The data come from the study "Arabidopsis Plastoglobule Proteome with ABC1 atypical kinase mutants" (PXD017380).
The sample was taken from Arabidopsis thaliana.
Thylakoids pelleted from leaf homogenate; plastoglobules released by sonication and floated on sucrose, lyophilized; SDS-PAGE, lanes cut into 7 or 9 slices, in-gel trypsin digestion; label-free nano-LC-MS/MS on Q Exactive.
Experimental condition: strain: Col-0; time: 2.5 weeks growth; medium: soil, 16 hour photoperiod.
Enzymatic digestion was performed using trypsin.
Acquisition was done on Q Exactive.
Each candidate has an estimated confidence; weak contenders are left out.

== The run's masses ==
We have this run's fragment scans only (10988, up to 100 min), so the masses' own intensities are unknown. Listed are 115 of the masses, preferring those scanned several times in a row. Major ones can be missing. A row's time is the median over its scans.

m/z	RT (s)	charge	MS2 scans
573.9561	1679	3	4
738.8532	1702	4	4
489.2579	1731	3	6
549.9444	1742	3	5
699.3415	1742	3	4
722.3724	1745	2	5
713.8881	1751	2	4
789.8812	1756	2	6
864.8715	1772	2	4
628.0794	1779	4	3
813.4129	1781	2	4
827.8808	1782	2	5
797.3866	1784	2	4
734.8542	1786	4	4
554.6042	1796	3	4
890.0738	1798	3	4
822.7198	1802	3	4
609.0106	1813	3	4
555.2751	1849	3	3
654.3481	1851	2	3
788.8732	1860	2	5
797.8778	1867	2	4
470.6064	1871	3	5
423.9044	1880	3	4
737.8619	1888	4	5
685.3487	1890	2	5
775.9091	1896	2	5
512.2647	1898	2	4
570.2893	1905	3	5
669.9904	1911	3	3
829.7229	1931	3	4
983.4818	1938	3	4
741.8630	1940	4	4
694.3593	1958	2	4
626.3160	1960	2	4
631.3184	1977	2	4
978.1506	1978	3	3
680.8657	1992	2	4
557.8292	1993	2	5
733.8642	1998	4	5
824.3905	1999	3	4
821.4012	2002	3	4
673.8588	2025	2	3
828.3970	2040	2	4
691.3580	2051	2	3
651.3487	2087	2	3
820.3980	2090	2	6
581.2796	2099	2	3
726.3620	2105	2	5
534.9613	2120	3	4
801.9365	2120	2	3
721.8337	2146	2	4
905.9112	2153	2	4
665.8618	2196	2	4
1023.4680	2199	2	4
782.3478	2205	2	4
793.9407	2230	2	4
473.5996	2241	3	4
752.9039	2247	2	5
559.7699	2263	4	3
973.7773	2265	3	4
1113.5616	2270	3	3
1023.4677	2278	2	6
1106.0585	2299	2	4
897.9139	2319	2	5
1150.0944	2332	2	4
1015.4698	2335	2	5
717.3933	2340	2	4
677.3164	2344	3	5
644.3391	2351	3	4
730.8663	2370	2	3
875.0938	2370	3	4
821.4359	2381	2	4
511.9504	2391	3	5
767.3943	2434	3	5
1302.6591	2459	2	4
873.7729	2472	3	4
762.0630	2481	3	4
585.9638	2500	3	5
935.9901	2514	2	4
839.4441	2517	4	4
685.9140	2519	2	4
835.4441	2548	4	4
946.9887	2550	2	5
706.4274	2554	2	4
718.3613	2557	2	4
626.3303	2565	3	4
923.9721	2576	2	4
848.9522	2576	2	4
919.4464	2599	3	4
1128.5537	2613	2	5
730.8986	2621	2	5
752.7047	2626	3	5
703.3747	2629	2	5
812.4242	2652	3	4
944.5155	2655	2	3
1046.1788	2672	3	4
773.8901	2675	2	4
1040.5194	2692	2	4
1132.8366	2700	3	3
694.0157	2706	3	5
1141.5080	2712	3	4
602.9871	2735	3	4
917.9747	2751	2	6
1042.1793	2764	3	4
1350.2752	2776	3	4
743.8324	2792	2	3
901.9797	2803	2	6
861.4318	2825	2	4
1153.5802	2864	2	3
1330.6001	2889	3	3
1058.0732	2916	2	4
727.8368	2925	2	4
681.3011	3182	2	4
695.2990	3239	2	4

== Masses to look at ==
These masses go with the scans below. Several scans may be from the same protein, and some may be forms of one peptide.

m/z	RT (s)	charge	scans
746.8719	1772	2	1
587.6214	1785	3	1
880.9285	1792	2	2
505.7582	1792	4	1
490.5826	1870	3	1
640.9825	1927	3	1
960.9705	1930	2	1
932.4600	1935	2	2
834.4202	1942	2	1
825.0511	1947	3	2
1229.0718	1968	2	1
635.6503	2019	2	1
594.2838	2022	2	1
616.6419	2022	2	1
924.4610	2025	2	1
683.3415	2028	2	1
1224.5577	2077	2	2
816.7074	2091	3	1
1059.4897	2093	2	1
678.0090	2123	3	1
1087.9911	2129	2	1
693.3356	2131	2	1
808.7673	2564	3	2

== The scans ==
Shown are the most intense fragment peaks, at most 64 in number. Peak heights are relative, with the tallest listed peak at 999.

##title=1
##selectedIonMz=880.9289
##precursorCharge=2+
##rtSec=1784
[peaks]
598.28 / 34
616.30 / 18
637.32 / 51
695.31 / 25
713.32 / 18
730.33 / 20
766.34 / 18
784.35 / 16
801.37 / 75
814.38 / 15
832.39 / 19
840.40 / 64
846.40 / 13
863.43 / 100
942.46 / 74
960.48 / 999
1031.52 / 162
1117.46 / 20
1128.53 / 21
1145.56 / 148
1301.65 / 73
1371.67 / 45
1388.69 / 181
Call: ADSVSK[Formyl]NAPPEFQNTK, low, 40%; else none of these, low, 60%
From: Oxygen-evolving enhancer protein 1-1, chloroplastic (PSBO1, P23321), if the peptide is right
Fragment annotation:
960.48	y(8)
1388.69	y(12)
1031.52	y(9)
1145.56	y(10)
863.43	y(7)
801.37	b(8)
942.46	y(8)-H2O
1301.65	y(11)
1371.67	y(12)-NH3
598.28	b(6)-H2O
1128.53	y(10)-NH3
730.33	b(7)
713.32	b(7)-NH3
616.30	b(6)
784.35	b(8)-NH3
846.40	y(7)-NH3

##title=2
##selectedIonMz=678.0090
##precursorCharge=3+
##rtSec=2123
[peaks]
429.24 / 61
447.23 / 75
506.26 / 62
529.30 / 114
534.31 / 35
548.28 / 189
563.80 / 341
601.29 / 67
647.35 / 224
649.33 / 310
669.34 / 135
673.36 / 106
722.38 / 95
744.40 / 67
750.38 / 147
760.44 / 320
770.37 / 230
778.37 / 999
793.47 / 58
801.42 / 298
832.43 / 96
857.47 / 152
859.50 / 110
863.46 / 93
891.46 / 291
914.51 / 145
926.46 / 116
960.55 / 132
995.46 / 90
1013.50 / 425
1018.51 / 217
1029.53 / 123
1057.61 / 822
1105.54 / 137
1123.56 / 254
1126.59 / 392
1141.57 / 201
Call: RLTYDEIQSK[Formyl]TYMEVK, medium, 80%; else RLTYDEIQS[Formyl]KTYMEVK, very low, 5%
The peaks do not settle the modification site.
From: Oxygen-evolving enhancer protein 1-1, chloroplastic (PSBO1, P23321) (or a close relative)
Fragment annotation, taking the likeliest candidate:
778.37	b(6)
1013.50	y(8)
649.33	b(5)
891.46	b(7)
1123.56	y(9)-H2O
770.37	y(6)
1141.57	y(9)
750.38	a(6)
669.34	y(5)
926.46	y(7)
863.46	a(7)
506.26	y(4)
534.31	b(4)

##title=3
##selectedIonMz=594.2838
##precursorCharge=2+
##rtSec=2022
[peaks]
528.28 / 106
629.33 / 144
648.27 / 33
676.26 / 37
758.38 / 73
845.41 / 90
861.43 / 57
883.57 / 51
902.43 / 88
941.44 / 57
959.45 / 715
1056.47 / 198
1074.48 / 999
Call: IDGGSETFSFK, high, 99%
From: Oxygen-evolving enhancer protein 1-1, chloroplastic (PSBO1, P23321) (or a close relative)
Fragment annotation:
1074.48	y(10)
959.45	y(9)
1056.47	y(10)-H2O
629.33	y(5)
528.28	y(4)
845.41	y(7)
902.43	y(8)
758.38	y(6)
941.44	y(9)-H2O

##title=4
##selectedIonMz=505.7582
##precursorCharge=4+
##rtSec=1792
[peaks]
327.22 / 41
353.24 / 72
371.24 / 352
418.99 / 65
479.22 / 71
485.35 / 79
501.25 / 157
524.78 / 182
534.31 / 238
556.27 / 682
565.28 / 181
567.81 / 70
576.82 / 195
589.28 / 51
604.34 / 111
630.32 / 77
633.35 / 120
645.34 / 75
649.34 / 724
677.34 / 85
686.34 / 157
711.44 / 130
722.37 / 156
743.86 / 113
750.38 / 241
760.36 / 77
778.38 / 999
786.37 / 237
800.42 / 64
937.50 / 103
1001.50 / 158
Call: RLTYDEIQSKTYM[Oxidation]EVK, fairly high, 90%
From: Oxygen-evolving enhancer protein 1-1, chloroplastic (PSBO1, P23321) (or a close relative)
Fragment annotation:
778.38	b(6)
649.34	b(5)
556.27	y(9)-H2O²⁺
371.24	b(3)
750.38	a(6)
534.31	b(4)
786.37	y(6)
565.28	y(9)²⁺
1001.50	y(8)
501.25	y(8)²⁺
686.34	y(11)²⁺
722.37	y(6)-CH4SO
743.86	y(12)²⁺
937.50	y(8)-CH4SO
677.34	y(11)-H2O²⁺
760.36	b(6)-H2O

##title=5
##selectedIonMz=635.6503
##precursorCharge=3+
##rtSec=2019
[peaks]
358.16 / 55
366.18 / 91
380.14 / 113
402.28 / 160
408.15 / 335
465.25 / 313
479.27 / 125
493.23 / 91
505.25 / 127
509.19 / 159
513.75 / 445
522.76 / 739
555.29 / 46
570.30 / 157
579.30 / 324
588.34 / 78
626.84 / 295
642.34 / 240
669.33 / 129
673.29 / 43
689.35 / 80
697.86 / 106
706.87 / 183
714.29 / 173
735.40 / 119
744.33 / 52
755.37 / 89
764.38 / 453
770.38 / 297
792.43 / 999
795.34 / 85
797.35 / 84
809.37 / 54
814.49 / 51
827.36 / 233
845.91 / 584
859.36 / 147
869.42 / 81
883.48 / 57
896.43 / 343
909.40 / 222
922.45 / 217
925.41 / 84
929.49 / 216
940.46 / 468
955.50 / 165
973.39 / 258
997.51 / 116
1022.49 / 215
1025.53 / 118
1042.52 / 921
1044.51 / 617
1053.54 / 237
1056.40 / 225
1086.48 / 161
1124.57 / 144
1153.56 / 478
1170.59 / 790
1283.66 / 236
Call: LTYDEIQSK[Carbamidomethyl]TYMEVK, fairly high, 90%
From: Oxygen-evolving enhancer protein 1-1, chloroplastic (PSBO1, P23321) (or a close relative)
Fragment annotation:
1042.52	y(8)
1170.59	y(9)
845.91	y(13)²⁺
1153.56	y(9)-NH3
764.38	y(12)²⁺
896.43	y(14)²⁺
770.38	y(6)
642.34	y(10)²⁺
1283.66	y(10)
706.87	y(11)²⁺
955.50	y(7)
509.19	internal TYDE
669.33	y(5)
697.86	y(11)-H2O²⁺
493.23	b(4)
755.37	y(12)-H2O²⁺
358.16	internal DEI

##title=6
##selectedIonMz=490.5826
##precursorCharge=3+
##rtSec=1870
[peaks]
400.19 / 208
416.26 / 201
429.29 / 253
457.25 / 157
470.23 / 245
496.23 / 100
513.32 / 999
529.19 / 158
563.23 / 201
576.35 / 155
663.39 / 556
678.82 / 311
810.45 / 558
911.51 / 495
Call: IDGGSETFSFKPGK, fairly high, 90%
From: Oxygen-evolving enhancer protein 1-1, chloroplastic (PSBO1, P23321)
Fragment annotation:
810.45	y(7)
663.39	y(6)
911.51	y(8)
576.35	y(5)

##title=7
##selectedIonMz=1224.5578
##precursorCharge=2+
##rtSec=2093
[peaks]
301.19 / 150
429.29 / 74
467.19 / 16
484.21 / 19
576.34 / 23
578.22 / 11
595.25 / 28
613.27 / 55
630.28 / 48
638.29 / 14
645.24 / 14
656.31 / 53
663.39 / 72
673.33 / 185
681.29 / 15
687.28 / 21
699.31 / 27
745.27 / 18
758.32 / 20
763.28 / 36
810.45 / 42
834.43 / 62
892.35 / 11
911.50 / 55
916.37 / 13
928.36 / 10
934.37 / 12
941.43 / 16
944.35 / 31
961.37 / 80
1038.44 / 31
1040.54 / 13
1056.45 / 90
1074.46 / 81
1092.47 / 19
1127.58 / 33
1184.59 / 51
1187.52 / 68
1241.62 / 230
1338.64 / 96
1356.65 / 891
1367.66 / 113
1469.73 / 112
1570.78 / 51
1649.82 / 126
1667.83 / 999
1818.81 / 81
Against scan 6, this peptide measures about 978.38 Da heavier. Recurring here: that scan's y(5), y(6), y(7) and y(8).
Call: GTGTANQC[Trioxidation]PTIDGGSETFSFKPGK, fairly high, 90%
From: Oxygen-evolving enhancer protein 1-1, chloroplastic (PSBO1, P23321)
Fragment annotation:
1667.83	y(16)
1356.65	y(13)
1241.62	y(12)
301.19	y(3)
1649.82	y(16)-H2O
1469.73	y(14)
1338.64	y(13)-H2O
1074.46	b(21)²⁺
1818.81	y(17)
961.37	b(10)-H2O
429.29	y(4)
663.39	y(6)
1187.52	y(23)-NH3²⁺
834.43	y(16)²⁺
613.27	b(7)-NH3
911.50	y(8)
1570.78	y(15)
1184.59	y(11)
630.28	b(7)
810.45	y(7)
763.28	b(8)-H2O
1127.58	y(10)
576.34	y(5)
1092.47	b(11)
484.21	b(6)-H2O
1040.54	y(9)

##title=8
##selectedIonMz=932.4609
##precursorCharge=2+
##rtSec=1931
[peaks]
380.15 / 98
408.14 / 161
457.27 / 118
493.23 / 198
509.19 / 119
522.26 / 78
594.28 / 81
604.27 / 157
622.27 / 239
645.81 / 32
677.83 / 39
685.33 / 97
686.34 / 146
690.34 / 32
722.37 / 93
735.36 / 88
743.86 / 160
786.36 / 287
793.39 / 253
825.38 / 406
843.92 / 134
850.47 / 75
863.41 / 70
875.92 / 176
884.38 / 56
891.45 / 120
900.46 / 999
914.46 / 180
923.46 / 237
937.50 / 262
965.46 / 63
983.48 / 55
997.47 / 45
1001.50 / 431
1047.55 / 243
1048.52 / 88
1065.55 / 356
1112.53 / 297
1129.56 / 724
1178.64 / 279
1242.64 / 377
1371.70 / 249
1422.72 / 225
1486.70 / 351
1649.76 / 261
Compared with scan 5, this peptide measures about 41.02 Da lighter. The peaks in common include scan 5's b(4). Shifted by that mass, divided by the ion's charge: scan 5's y(7) to 914.46, y(8) to 1001.50, y(9) to 1129.56, y(10) to 1242.64, y(11)²⁺ to 686.34.
Call: LTYDEIQSKTYM[Oxidation]EVK, high, 99%
From: Oxygen-evolving enhancer protein 1-1, chloroplastic (PSBO1, P23321) (or a close relative)
Fragment annotation:
900.46	precursor-CH4SO²⁺
1129.56	y(9)
1001.50	y(8)
825.38	y(13)²⁺
1242.64	y(10)
1065.55	y(9)-CH4SO
1486.70	y(12)
1112.53	y(9)-NH3
786.36	y(6)
1178.64	y(10)-CH4SO
937.50	y(8)-CH4SO
1649.76	y(13)
793.39	y(13)-CH4SO²⁺
1371.70	y(11)
622.27	b(5)
923.46	precursor-H2O²⁺
1422.72	y(12)-CH4SO
493.23	b(4)
914.46	y(7)
875.92	y(14)²⁺
408.14	internal YDE
743.86	y(12)²⁺
604.27	b(5)-H2O
686.34	y(11)²⁺
843.92	y(14)-CH4SO²⁺
380.15	internal TYD
685.33	y(5)
722.37	y(6)-CH4SO
735.36	b(6)
522.26	y(4)
850.47	y(7)-CH4SO
863.41	b(7)
983.48	y(8)-H2O
677.83	y(11)-NH3²⁺

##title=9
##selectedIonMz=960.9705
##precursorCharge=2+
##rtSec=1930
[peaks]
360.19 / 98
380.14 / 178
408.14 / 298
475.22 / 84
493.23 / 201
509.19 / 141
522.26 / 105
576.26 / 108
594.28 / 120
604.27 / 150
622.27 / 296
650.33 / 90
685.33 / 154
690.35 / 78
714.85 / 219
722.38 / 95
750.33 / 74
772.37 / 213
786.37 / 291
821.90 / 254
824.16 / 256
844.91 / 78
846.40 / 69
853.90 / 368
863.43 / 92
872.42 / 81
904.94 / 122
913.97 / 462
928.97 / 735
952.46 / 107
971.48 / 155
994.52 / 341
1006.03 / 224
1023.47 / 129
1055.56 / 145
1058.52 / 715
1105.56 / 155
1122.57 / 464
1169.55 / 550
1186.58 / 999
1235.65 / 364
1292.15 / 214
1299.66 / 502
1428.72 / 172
Compared with scan 8, the neutral mass is about 57.02 Da heavier. Recurring here: that scan's b(4), b(5), y(4), y(5) and y(6). Shifted by that mass: scan 8's y(7) to 971.48, y(8) to 1058.52, y(9) to 1186.58, y(10) to 1299.66, y(11) to 1428.72.
Call: LTYDEIQSK[Carbamidomethyl]TYM[Oxidation]EVK, fairly high, 90%
From: Oxygen-evolving enhancer protein 1-1, chloroplastic (PSBO1, P23321) (or a close relative)
Fragment annotation:
1186.58	y(9)
928.97	precursor-CH4SO²⁺
1058.52	y(8)
1169.55	y(9)-NH3
1299.66	y(10)
1122.57	y(9)-CH4SO
853.90	y(13)²⁺
994.52	y(8)-CH4SO
408.14	internal YDE
622.27	b(5)
786.37	y(6)
821.90	y(13)-CH4SO²⁺
714.85	y(11)²⁺
772.37	y(12)²⁺
493.23	b(4)
380.14	internal TYD
1428.72	y(11)
971.48	y(7)
685.33	y(5)
604.27	b(5)-H2O
509.19	internal TYDE
594.28	a(5)
952.46	precursor-NH3²⁺
522.26	y(4)
360.19	b(3)-H2O
722.38	y(6)-CH4SO
650.33	y(10)²⁺
475.22	b(4)-H2O
844.91	y(13)-H2O²⁺
846.40	b(7)-NH3

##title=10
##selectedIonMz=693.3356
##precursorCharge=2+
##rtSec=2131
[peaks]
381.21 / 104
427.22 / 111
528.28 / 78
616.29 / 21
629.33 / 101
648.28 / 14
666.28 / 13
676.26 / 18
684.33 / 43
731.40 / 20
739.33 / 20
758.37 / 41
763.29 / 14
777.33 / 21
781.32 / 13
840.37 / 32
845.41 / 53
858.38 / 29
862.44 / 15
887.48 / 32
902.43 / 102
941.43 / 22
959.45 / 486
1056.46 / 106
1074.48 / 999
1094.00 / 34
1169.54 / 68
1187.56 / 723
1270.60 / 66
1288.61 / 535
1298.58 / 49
Compared with scan 3, the neutral mass is about 198.10 Da heavier. The peaks in common include scan 3's y(4), y(5), y(6), y(7), y(8), y(9) and y(10).
Call: PTIDGGSETFSFK, high, 99%
From: Oxygen-evolving enhancer protein 1-1, chloroplastic (PSBO1, P23321) (or a close relative)
Fragment annotation:
1074.48	y(10)
1187.56	y(11)
1288.61	y(12)
959.45	y(9)
427.22	b(4)
1056.46	y(10)-H2O
381.21	y(3)
902.43	y(8)
629.33	y(5)
528.28	y(4)
1169.54	y(11)-H2O
1270.60	y(12)-H2O
845.41	y(7)
684.33	precursor-H2O²⁺
758.37	y(6)
840.37	b(9)-H2O
858.38	b(9)
941.43	y(9)-H2O
739.33	b(8)-H2O

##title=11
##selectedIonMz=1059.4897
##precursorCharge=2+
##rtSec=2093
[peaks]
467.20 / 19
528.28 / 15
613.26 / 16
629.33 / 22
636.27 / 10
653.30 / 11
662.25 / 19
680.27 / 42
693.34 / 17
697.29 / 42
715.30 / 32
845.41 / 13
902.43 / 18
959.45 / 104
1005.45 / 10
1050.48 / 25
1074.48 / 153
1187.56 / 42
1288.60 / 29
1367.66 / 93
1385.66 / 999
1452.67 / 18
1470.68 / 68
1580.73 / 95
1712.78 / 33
Against scan 10, the neutral mass is about 732.31 Da heavier. The peaks in common include that scan's y(4), y(5), y(7), y(8), y(9), y(10), y(11) and y(12).
Call: TGTANQC[Carbamidomethyl]PTIDGGSETFSFK, fairly high, 90%
From: Oxygen-evolving enhancer protein 1-1, chloroplastic (PSBO1, P23321) (or a close relative)
Fragment annotation:
1385.66	y(13)
1074.48	y(10)
959.45	y(9)
1367.66	y(13)-H2O
1187.56	y(11)
1288.60	y(12)
1050.48	precursor-H2O²⁺
629.33	y(5)
902.43	y(8)
693.34	y(13)²⁺
528.28	y(4)
845.41	y(7)

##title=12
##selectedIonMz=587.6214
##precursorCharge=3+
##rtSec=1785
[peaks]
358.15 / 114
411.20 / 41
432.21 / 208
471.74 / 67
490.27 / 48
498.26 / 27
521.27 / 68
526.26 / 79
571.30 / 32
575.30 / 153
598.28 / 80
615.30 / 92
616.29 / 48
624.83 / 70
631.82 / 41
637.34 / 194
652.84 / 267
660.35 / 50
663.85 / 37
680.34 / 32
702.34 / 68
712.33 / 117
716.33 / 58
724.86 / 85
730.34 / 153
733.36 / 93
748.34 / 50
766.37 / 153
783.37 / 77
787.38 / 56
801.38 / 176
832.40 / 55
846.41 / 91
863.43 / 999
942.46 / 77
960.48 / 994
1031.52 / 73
Call: ADSVSK[Formyl]NAPPEFQNTK, very low, 20%; else [Formyl]-ADSVSKNAPPEFQNTK, very low, 10%; else none of these, medium, 70%
The peaks do not settle the modification site.
From: Oxygen-evolving enhancer protein 1-1, chloroplastic (PSBO1, P23321), if the peptide is right
Fragment annotation, taking the likeliest candidate:
863.43	y(7)
960.48	y(8)
432.21	y(7)²⁺
637.34	y(5)
801.38	b(8)
730.34	b(7)
766.37	y(6)
712.33	b(7)-H2O
846.41	y(7)-NH3
598.28	b(6)-H2O
942.46	y(8)-H2O
783.37	b(8)-H2O
1031.52	y(9)
702.34	a(7)
471.74	y(8)-H2O²⁺
748.34	b(14)-H2O²⁺
616.29	b(6)
490.27	y(4)

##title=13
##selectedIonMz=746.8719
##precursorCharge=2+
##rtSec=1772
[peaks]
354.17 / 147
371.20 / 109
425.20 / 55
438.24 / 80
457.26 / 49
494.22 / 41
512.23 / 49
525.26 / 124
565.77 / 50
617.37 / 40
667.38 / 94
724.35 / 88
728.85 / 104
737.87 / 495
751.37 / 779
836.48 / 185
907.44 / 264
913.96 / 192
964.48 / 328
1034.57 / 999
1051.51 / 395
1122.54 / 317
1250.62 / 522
Call: QLEASGRPESFSGK, fairly high, 90%
From: a variant or close relative of Oxygen-evolving enhancer protein 1-1, chloroplastic (PSBO1, P23321)
Fragment annotation:
751.37	y(7)
737.87	precursor-H2O²⁺
1051.51	y(10)
964.48	y(9)
1122.54	y(11)
907.44	y(8)
354.17	b(3)-NH3
525.26	y(5)
724.35	b(7)-H2O
425.20	b(4)-NH3
512.23	b(5)-NH3

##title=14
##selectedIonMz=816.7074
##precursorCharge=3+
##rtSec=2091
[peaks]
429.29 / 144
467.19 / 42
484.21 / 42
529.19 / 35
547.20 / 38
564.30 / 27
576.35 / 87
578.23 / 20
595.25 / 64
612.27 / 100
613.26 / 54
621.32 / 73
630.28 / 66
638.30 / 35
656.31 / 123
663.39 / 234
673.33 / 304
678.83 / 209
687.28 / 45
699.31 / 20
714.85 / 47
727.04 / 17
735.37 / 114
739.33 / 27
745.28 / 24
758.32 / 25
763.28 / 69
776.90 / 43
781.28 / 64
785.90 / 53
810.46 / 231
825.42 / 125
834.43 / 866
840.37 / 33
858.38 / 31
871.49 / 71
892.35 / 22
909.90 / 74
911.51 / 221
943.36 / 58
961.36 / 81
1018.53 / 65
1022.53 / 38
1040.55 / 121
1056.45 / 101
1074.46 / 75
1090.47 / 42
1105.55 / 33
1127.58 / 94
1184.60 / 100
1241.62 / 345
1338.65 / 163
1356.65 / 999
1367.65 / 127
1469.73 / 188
The same neutral mass as scan 7, at another charge and at about the same time. Recurring here: that scan's y(8), y(9), y(10), y(11), y(12), y(13), y(14) and y(16)²⁺.
Call: GTGTANQC[Trioxidation]PTIDGGSETFSFKPGK, fairly high, 90%
From: Oxygen-evolving enhancer protein 1-1, chloroplastic (PSBO1, P23321)
Fragment annotation:
1356.65	y(13)
834.43	y(16)²⁺
1241.62	y(12)
663.39	y(6)
810.46	y(7)
911.51	y(8)
678.83	y(13)²⁺
1469.73	y(14)
1338.65	y(13)-H2O
825.42	y(16)-H2O²⁺
1040.55	y(9)
735.37	y(14)²⁺
1184.60	y(11)
612.27	b(7)-H2O
1127.58	y(10)
576.35	y(5)
961.36	b(10)-H2O
1074.46	b(21)²⁺
621.32	y(12)²⁺
763.28	b(8)-H2O
630.28	b(7)
781.28	b(8)
613.26	b(7)-NH3
785.90	y(15)²⁺
776.90	y(15)-H2O²⁺
1022.53	y(9)-H2O
564.30	y(10)²⁺

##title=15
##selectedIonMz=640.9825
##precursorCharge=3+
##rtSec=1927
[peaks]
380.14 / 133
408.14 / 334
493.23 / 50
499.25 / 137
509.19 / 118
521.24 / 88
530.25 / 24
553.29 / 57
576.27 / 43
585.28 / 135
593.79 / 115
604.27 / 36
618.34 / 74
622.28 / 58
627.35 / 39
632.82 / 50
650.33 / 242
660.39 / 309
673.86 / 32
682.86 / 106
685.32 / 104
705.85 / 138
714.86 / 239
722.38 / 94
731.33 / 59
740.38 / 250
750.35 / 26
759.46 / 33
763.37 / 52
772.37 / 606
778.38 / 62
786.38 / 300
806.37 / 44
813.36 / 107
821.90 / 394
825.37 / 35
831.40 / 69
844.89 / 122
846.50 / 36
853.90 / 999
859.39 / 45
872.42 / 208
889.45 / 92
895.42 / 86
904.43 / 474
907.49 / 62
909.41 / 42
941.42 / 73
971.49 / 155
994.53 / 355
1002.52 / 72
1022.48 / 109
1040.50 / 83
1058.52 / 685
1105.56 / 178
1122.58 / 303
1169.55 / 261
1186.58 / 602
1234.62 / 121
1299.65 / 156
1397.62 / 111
The same neutral mass as scan 9, in a different charge state and at about the same time. Recurring here: that scan's y(7), y(8), y(9), y(10), y(10)²⁺, y(11)²⁺, y(12)²⁺ and y(13)²⁺.
Call: LTYDEIQSK[Carbamidomethyl]TYM[Oxidation]EVK, fairly high, 90%
From: Oxygen-evolving enhancer protein 1-1, chloroplastic (PSBO1, P23321) (or a close relative)
Fragment annotation:
853.90	y(13)²⁺
1058.52	y(8)
772.37	y(12)²⁺
1186.58	y(9)
904.43	y(14)²⁺
821.90	y(13)-CH4SO²⁺
994.53	y(8)-CH4SO
408.14	internal YDE
1122.58	y(9)-CH4SO
786.38	y(6)
1169.55	y(9)-NH3
740.38	y(12)-CH4SO²⁺
650.33	y(10)²⁺
714.86	y(11)²⁺
872.42	y(14)-CH4SO²⁺
1299.65	y(10)
971.49	y(7)
705.85	y(11)-H2O²⁺
585.28	y(9)-NH3²⁺
844.89	y(13)-H2O²⁺
509.19	internal TYDE
593.79	y(9)²⁺
682.86	y(11)-CH4SO²⁺
685.32	y(5)
722.38	y(6)-CH4SO
521.24	y(8)-NH3²⁺
895.42	y(14)-H2O²⁺
1040.50	y(8)-H2O
618.34	y(10)-CH4SO²⁺
907.49	y(7)-CH4SO
622.28	b(5)
763.37	y(12)-H2O²⁺
493.23	b(4)
604.27	b(5)-H2O

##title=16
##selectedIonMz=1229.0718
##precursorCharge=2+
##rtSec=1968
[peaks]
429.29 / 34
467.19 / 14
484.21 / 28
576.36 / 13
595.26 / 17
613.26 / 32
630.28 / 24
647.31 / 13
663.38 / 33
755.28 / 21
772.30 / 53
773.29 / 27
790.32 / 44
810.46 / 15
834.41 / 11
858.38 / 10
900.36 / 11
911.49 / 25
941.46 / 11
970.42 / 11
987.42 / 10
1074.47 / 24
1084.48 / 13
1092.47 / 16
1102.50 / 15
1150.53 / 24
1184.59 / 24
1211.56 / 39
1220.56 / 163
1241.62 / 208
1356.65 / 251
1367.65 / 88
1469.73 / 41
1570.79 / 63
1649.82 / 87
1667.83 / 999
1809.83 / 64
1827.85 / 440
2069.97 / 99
Against scan 7, the neutral mass is about 9.03 Da heavier. Shared peaks include that scan's y(8), y(11), y(12), y(13), y(14), y(15), y(16) and y(16)²⁺. Moved by the same mass: scan 7's y(17) to 1827.85.
Call: GTGTANQC[Carbamidomethyl]PTIDGGSETFSFKPGK, high, 99%
From: Oxygen-evolving enhancer protein 1-1, chloroplastic (PSBO1, P23321)
Fragment annotation:
1667.83	y(16)
1827.85	y(17)
1356.65	y(13)
1241.62	y(12)
1220.56	precursor-NH3²⁺
2069.97	y(19)
1649.82	y(16)-H2O
1809.83	y(17)-H2O
1570.79	y(15)
772.30	b(8)-H2O
790.32	b(8)
1469.73	y(14)
429.29	y(4)
663.38	y(6)
613.26	b(7)-NH3
484.21	b(6)-H2O
773.29	b(8)-NH3
911.49	y(8)
630.28	b(7)
1184.59	y(11)
810.46	y(7)
576.36	y(5)
1084.48	b(11)-NH3
970.42	b(10)-H2O
834.41	y(16)²⁺

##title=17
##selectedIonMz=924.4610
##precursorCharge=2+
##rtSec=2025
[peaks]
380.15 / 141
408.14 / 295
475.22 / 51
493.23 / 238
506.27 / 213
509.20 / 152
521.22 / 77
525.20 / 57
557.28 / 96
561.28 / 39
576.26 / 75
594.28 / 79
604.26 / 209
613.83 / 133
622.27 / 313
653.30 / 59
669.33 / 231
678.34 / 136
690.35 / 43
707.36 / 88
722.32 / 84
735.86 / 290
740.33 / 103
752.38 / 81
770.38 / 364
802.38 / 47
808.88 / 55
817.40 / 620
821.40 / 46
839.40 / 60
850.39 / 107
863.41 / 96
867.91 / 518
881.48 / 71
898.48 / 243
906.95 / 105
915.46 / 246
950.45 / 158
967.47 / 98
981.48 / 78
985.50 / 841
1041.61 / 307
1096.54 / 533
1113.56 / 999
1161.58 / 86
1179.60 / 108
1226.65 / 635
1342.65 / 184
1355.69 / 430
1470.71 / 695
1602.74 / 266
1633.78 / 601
Compared with scan 5, this peptide measures about 57.02 Da lighter. Recurring here: that scan's b(4), y(5) and y(6). Moved by the same mass, divided by the ion's charge: scan 5's y(7) to 898.48, y(8) to 985.50, y(9) to 1113.56, y(10) to 1226.65, y(10)²⁺ to 613.83.
Call: LTYDEIQSKTYMEVK, high, 99%
From: Oxygen-evolving enhancer protein 1-1, chloroplastic (PSBO1, P23321) (or a close relative)
Fragment annotation:
1113.56	y(9)
985.50	y(8)
1470.71	y(12)
1226.65	y(10)
817.40	y(13)²⁺
1633.78	y(13)
1096.54	y(9)-NH3
867.91	y(14)²⁺
1355.69	y(11)
770.38	y(6)
622.27	b(5)
735.86	y(12)²⁺
1602.74	b(13)
915.46	precursor-H2O²⁺
898.48	y(7)
493.23	b(4)
669.33	y(5)
506.27	y(4)
604.26	b(5)-H2O
1342.65	b(11)
950.45	b(8)
380.15	internal TYD
678.34	y(11)²⁺
613.83	y(10)²⁺
1179.60	b(10)
557.28	y(9)²⁺
863.41	b(7)
1161.58	b(10)-H2O
752.38	y(6)-H2O
594.28	a(5)
521.22	internal YDEI
525.20	internal TYME
808.88	y(13)-NH3²⁺
475.22	b(4)-H2O

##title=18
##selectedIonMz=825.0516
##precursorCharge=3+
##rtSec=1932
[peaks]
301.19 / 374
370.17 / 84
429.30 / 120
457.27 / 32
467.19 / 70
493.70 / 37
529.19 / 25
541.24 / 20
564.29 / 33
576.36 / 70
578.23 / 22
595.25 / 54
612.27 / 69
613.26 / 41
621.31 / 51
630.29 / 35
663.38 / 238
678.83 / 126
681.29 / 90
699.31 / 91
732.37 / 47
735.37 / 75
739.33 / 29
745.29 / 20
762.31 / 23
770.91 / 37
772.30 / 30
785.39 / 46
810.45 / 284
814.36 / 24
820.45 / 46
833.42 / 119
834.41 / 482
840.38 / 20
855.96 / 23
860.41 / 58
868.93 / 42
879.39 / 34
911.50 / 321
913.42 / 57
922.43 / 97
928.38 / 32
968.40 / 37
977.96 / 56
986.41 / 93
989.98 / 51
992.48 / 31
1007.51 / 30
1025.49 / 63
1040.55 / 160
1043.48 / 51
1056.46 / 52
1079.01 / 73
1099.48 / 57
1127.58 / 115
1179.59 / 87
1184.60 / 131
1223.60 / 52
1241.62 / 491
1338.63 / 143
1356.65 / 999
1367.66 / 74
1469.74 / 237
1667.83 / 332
Compared with scan 16, this peptide measures about 16.00 Da heavier. Recurring here: that scan's b(7), y(6), y(7), y(8), y(11), y(12), y(13) and y(14).
Call: GTGTANQC[Carbamidomethyl]P[Oxidation]TIDGGSETFSFKPGK, medium, 75%; else none of these, very low, 25%
From: Oxygen-evolving enhancer protein 1-1, chloroplastic (PSBO1, P23321), if the peptide is right
Fragment annotation:
1356.65	y(13)
1241.62	y(12)
301.19	y(3)
911.50	y(8)
810.45	y(7)
663.38	y(6)
1469.74	y(14)
1040.55	y(9)
1338.63	y(13)-H2O
1184.60	y(11)
678.83	y(13)²⁺
833.42	y(16)-H2O²⁺
1127.58	y(10)
922.43	y(17)²⁺
986.41	b(10)-H2O
735.37	y(14)²⁺
1079.01	y(20)²⁺
913.42	y(17)-H2O²⁺
1099.48	b(11)-H2O
977.96	y(18)-NH3²⁺
1223.60	y(12)-H2O
621.31	y(12)²⁺
1043.48	y(19)²⁺
613.26	b(7)-NH3
630.29	b(7)
564.29	y(10)²⁺
772.30	b(8)-H2O

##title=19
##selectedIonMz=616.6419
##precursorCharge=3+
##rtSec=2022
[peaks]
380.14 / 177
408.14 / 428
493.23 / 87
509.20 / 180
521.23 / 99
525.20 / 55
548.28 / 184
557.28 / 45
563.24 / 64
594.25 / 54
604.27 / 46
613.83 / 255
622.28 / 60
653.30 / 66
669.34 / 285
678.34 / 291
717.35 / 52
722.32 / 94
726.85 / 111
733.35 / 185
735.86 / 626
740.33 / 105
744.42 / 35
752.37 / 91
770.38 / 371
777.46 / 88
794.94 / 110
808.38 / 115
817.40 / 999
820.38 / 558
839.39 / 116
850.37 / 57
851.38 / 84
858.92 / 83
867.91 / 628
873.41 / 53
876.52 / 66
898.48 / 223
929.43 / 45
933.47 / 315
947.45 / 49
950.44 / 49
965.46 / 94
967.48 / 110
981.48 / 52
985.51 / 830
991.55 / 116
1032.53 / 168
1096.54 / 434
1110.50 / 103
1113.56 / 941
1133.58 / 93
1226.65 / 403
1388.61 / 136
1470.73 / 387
The same neutral mass as scan 17, at another charge and at about the same time. Shared peaks include scan 17's y(9)²⁺, y(10), y(10)²⁺, y(11)²⁺, y(12), y(12)²⁺, y(13)²⁺ and y(14)²⁺.
Call: LTYDEIQSKTYMEVK, high, 99%
From: Oxygen-evolving enhancer protein 1-1, chloroplastic (PSBO1, P23321) (or a close relative)
Fragment annotation:
817.40	y(13)²⁺
1113.56	y(9)
985.51	y(8)
867.91	y(14)²⁺
735.86	y(12)²⁺
1096.54	y(9)-NH3
408.14	internal YDE
1226.65	y(10)
1470.73	y(12)
770.38	y(6)
678.34	y(11)²⁺
669.34	y(5)
613.83	y(10)²⁺
898.48	y(7)
548.28	y(9)-H2O²⁺
380.14	internal TYD
808.38	y(13)-H2O²⁺
726.85	y(12)-H2O²⁺
967.48	y(8)-H2O
752.37	y(6)-H2O
493.23	b(4)
858.92	y(14)-H2O²⁺
622.28	b(5)
525.20	internal TYME
717.35	b(6)-H2O
950.44	b(8)
604.27	b(5)-H2O
557.28	y(9)²⁺

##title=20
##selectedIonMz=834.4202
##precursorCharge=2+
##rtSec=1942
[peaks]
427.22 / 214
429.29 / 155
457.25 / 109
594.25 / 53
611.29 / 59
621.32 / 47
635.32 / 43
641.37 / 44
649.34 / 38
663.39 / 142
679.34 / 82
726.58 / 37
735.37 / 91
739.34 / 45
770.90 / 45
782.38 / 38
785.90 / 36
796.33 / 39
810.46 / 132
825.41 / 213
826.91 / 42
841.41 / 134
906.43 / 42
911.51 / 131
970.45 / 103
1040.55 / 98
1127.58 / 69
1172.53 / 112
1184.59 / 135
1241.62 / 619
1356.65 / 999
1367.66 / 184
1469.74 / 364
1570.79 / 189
Relative to scan 6, this peptide measures about 198.10 Da heavier. Recurring here: scan 6's y(6), y(7) and y(8).
Call: PTIDGGSETFSFKPGK, high, 99%
From: Oxygen-evolving enhancer protein 1-1, chloroplastic (PSBO1, P23321)
Fragment annotation:
1356.65	y(13)
1241.62	y(12)
1469.74	y(14)
427.22	b(4)
825.41	precursor-H2O²⁺
1570.79	y(15)
1367.66	b(13)
663.39	y(6)
1184.59	y(11)
810.46	y(7)
911.51	y(8)
1040.55	y(9)
735.37	y(14)²⁺
1127.58	y(10)
621.32	y(12)²⁺
739.34	b(8)-H2O
785.90	y(15)²⁺

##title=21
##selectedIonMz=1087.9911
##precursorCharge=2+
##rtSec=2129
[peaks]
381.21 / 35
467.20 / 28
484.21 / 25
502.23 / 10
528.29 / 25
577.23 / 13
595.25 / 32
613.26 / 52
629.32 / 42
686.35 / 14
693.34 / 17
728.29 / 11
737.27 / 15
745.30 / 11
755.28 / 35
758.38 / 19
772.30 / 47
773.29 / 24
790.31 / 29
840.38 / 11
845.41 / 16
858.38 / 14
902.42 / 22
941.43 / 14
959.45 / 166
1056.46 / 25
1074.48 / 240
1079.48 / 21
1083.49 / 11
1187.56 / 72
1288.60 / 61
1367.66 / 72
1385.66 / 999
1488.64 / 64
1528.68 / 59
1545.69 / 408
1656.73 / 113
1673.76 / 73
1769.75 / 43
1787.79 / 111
Relative to scan 11, this peptide measures about 57.00 Da heavier. Shared peaks include that scan's y(7), y(8), y(9), y(10), y(11), y(12), y(13) and y(13)²⁺.
Call: GTGTANQC[Carbamidomethyl]PTIDGGSETFSFK, high, 99%
From: Oxygen-evolving enhancer protein 1-1, chloroplastic (PSBO1, P23321) (or a close relative)
Fragment annotation:
1385.66	y(13)
1545.69	y(14)
1074.48	y(10)
959.45	y(9)
1656.73	y(15)-NH3
1787.79	y(16)
1673.76	y(15)
1187.56	y(11)
1367.66	y(13)-H2O
1288.60	y(12)
1528.68	y(14)-NH3
613.26	b(7)-NH3
772.30	b(8)-H2O
629.32	y(5)
381.21	y(3)
790.31	b(8)
1056.46	y(10)-H2O
484.21	b(6)-H2O
773.29	b(8)-NH3
902.42	y(8)
1079.48	precursor-NH3²⁺
758.38	y(6)
693.34	y(13)²⁺
845.41	y(7)
941.43	y(9)-H2O
1083.49	b(11)-H2O
502.23	b(6)

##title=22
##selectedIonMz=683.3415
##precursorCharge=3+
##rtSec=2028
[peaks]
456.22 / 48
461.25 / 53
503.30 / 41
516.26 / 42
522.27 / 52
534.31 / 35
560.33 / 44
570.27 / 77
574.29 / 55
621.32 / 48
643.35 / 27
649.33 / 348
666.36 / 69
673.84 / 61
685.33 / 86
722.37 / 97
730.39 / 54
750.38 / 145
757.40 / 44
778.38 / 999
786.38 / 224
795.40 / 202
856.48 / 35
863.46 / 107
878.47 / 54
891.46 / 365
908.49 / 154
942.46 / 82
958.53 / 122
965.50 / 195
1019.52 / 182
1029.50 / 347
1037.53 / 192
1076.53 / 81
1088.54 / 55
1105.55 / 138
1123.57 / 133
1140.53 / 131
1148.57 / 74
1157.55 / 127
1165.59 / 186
Against scan 4, the neutral mass is about 28.00 Da heavier. Shared peaks include that scan's b(4), b(5), b(6) and y(6). Moved by the same mass: scan 4's y(8) to 1029.50.
Call: RLTYDEIQSK[Formyl]TYM[Oxidation]EVK, fairly high, 90%
From: Oxygen-evolving enhancer protein 1-1, chloroplastic (PSBO1, P23321) (or a close relative)
Fragment annotation:
778.38	b(6)
891.46	b(7)
649.33	b(5)
1029.50	y(8)
786.38	y(6)
965.50	y(8)-CH4SO
1019.52	b(8)
750.38	a(6)
1140.53	y(9)-NH3
1157.55	y(9)
863.46	a(7)
685.33	y(5)
942.46	y(7)
570.27	y(9)-H2O²⁺
673.84	b(11)-NH3²⁺
1088.54	b(9)-H2O
522.27	y(4)
621.32	y(5)-CH4SO
534.31	b(4)

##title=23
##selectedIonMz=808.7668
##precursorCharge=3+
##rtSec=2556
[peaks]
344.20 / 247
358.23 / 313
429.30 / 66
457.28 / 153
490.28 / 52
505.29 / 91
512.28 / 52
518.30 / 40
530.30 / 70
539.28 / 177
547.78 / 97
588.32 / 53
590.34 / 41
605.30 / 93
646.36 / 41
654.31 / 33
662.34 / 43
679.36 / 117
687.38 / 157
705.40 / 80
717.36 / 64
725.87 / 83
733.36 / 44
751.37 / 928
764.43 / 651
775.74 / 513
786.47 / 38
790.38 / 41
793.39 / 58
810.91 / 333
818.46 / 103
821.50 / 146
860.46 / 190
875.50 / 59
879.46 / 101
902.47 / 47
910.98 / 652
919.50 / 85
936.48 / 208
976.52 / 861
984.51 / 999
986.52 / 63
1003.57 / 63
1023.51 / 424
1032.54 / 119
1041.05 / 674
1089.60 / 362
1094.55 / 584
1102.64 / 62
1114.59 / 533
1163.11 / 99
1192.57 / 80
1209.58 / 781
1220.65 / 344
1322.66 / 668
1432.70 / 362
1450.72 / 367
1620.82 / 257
Call: VPFLFTVKQLEASGRPESFSGK, fairly high, 90%
From: a variant or close relative of Oxygen-evolving enhancer protein 1-1, chloroplastic (PSBO1, P23321)
Fragment annotation:
984.51	y(18)²⁺
751.37	y(7)
1041.05	y(19)²⁺
910.98	y(17)²⁺
1114.59	y(20)²⁺
775.74	y(21)³⁺
810.91	y(15)²⁺
1620.82	y(15)
344.20	b(3)
860.46	y(16)²⁺
687.38	b(12)²⁺
457.28	b(4)
1032.54	y(19)-NH3²⁺
1163.11	y(21)²⁺
705.40	b(6)
902.47	y(17)-NH3²⁺
733.36	y(7)-H2O
654.31	y(6)

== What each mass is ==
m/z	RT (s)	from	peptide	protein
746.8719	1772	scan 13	QLEASGRPESFSGK	a variant or close relative of PSBO1
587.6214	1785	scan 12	ADSVSK[Formyl]NAPPEFQNTK (only a guess)	PSBO1, if the peptide is right
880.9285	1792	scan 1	ADSVSK[Formyl]NAPPEFQNTK (only a guess)	PSBO1, if the peptide is right
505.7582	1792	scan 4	RLTYDEIQSKTYM[Oxidation]EVK	PSBO1 (or a close relative)
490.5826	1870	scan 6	IDGGSETFSFKPGK	PSBO1
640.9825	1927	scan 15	LTYDEIQSK[Carbamidomethyl]TYM[Oxidation]EVK	PSBO1 (or a close relative)
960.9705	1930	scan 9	LTYDEIQSK[Carbamidomethyl]TYM[Oxidation]EVK	PSBO1 (or a close relative)
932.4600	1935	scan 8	LTYDEIQSKTYM[Oxidation]EVK	PSBO1 (or a close relative)
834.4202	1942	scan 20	PTIDGGSETFSFKPGK	PSBO1
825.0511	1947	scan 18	GTGTANQC[Carbamidomethyl]P[Oxidation]TIDGGSETFSFKPGK (uncertain)	PSBO1, if the peptide is right
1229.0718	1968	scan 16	GTGTANQC[Carbamidomethyl]PTIDGGSETFSFKPGK	PSBO1
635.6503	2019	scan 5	LTYDEIQSK[Carbamidomethyl]TYMEVK	PSBO1 (or a close relative)
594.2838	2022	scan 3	IDGGSETFSFK	PSBO1 (or a close relative)
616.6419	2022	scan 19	LTYDEIQSKTYMEVK	PSBO1 (or a close relative)
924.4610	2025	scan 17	LTYDEIQSKTYMEVK	PSBO1 (or a close relative)
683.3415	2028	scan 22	RLTYDEIQSK[Formyl]TYM[Oxidation]EVK	PSBO1 (or a close relative)
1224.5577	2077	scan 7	GTGTANQC[Trioxidation]PTIDGGSETFSFKPGK	PSBO1
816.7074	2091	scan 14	GTGTANQC[Trioxidation]PTIDGGSETFSFKPGK	PSBO1
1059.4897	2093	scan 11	TGTANQC[Carbamidomethyl]PTIDGGSETFSFK	PSBO1 (or a close relative)
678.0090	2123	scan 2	RLTYDEIQSK[Formyl]TYMEVK (site uncertain)	PSBO1 (or a close relative)
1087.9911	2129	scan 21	GTGTANQC[Carbamidomethyl]PTIDGGSETFSFK	PSBO1 (or a close relative)
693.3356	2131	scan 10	PTIDGGSETFSFK	PSBO1 (or a close relative)
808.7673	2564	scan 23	VPFLFTVKQLEASGRPESFSGK	a variant or close relative of PSBO1

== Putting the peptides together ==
- Scans 2, 3, 4, 5, 6, 7, 8, 9, 10, 11, 13, 14, 15, 16, 17, 19, 20, 21, 22 and 23: 11 peptides of Oxygen-evolving enhancer protein 1-1, chloroplastic (PSBO1, P23321) or of its close relatives. Scans 1, 12 and 18 may belong here too.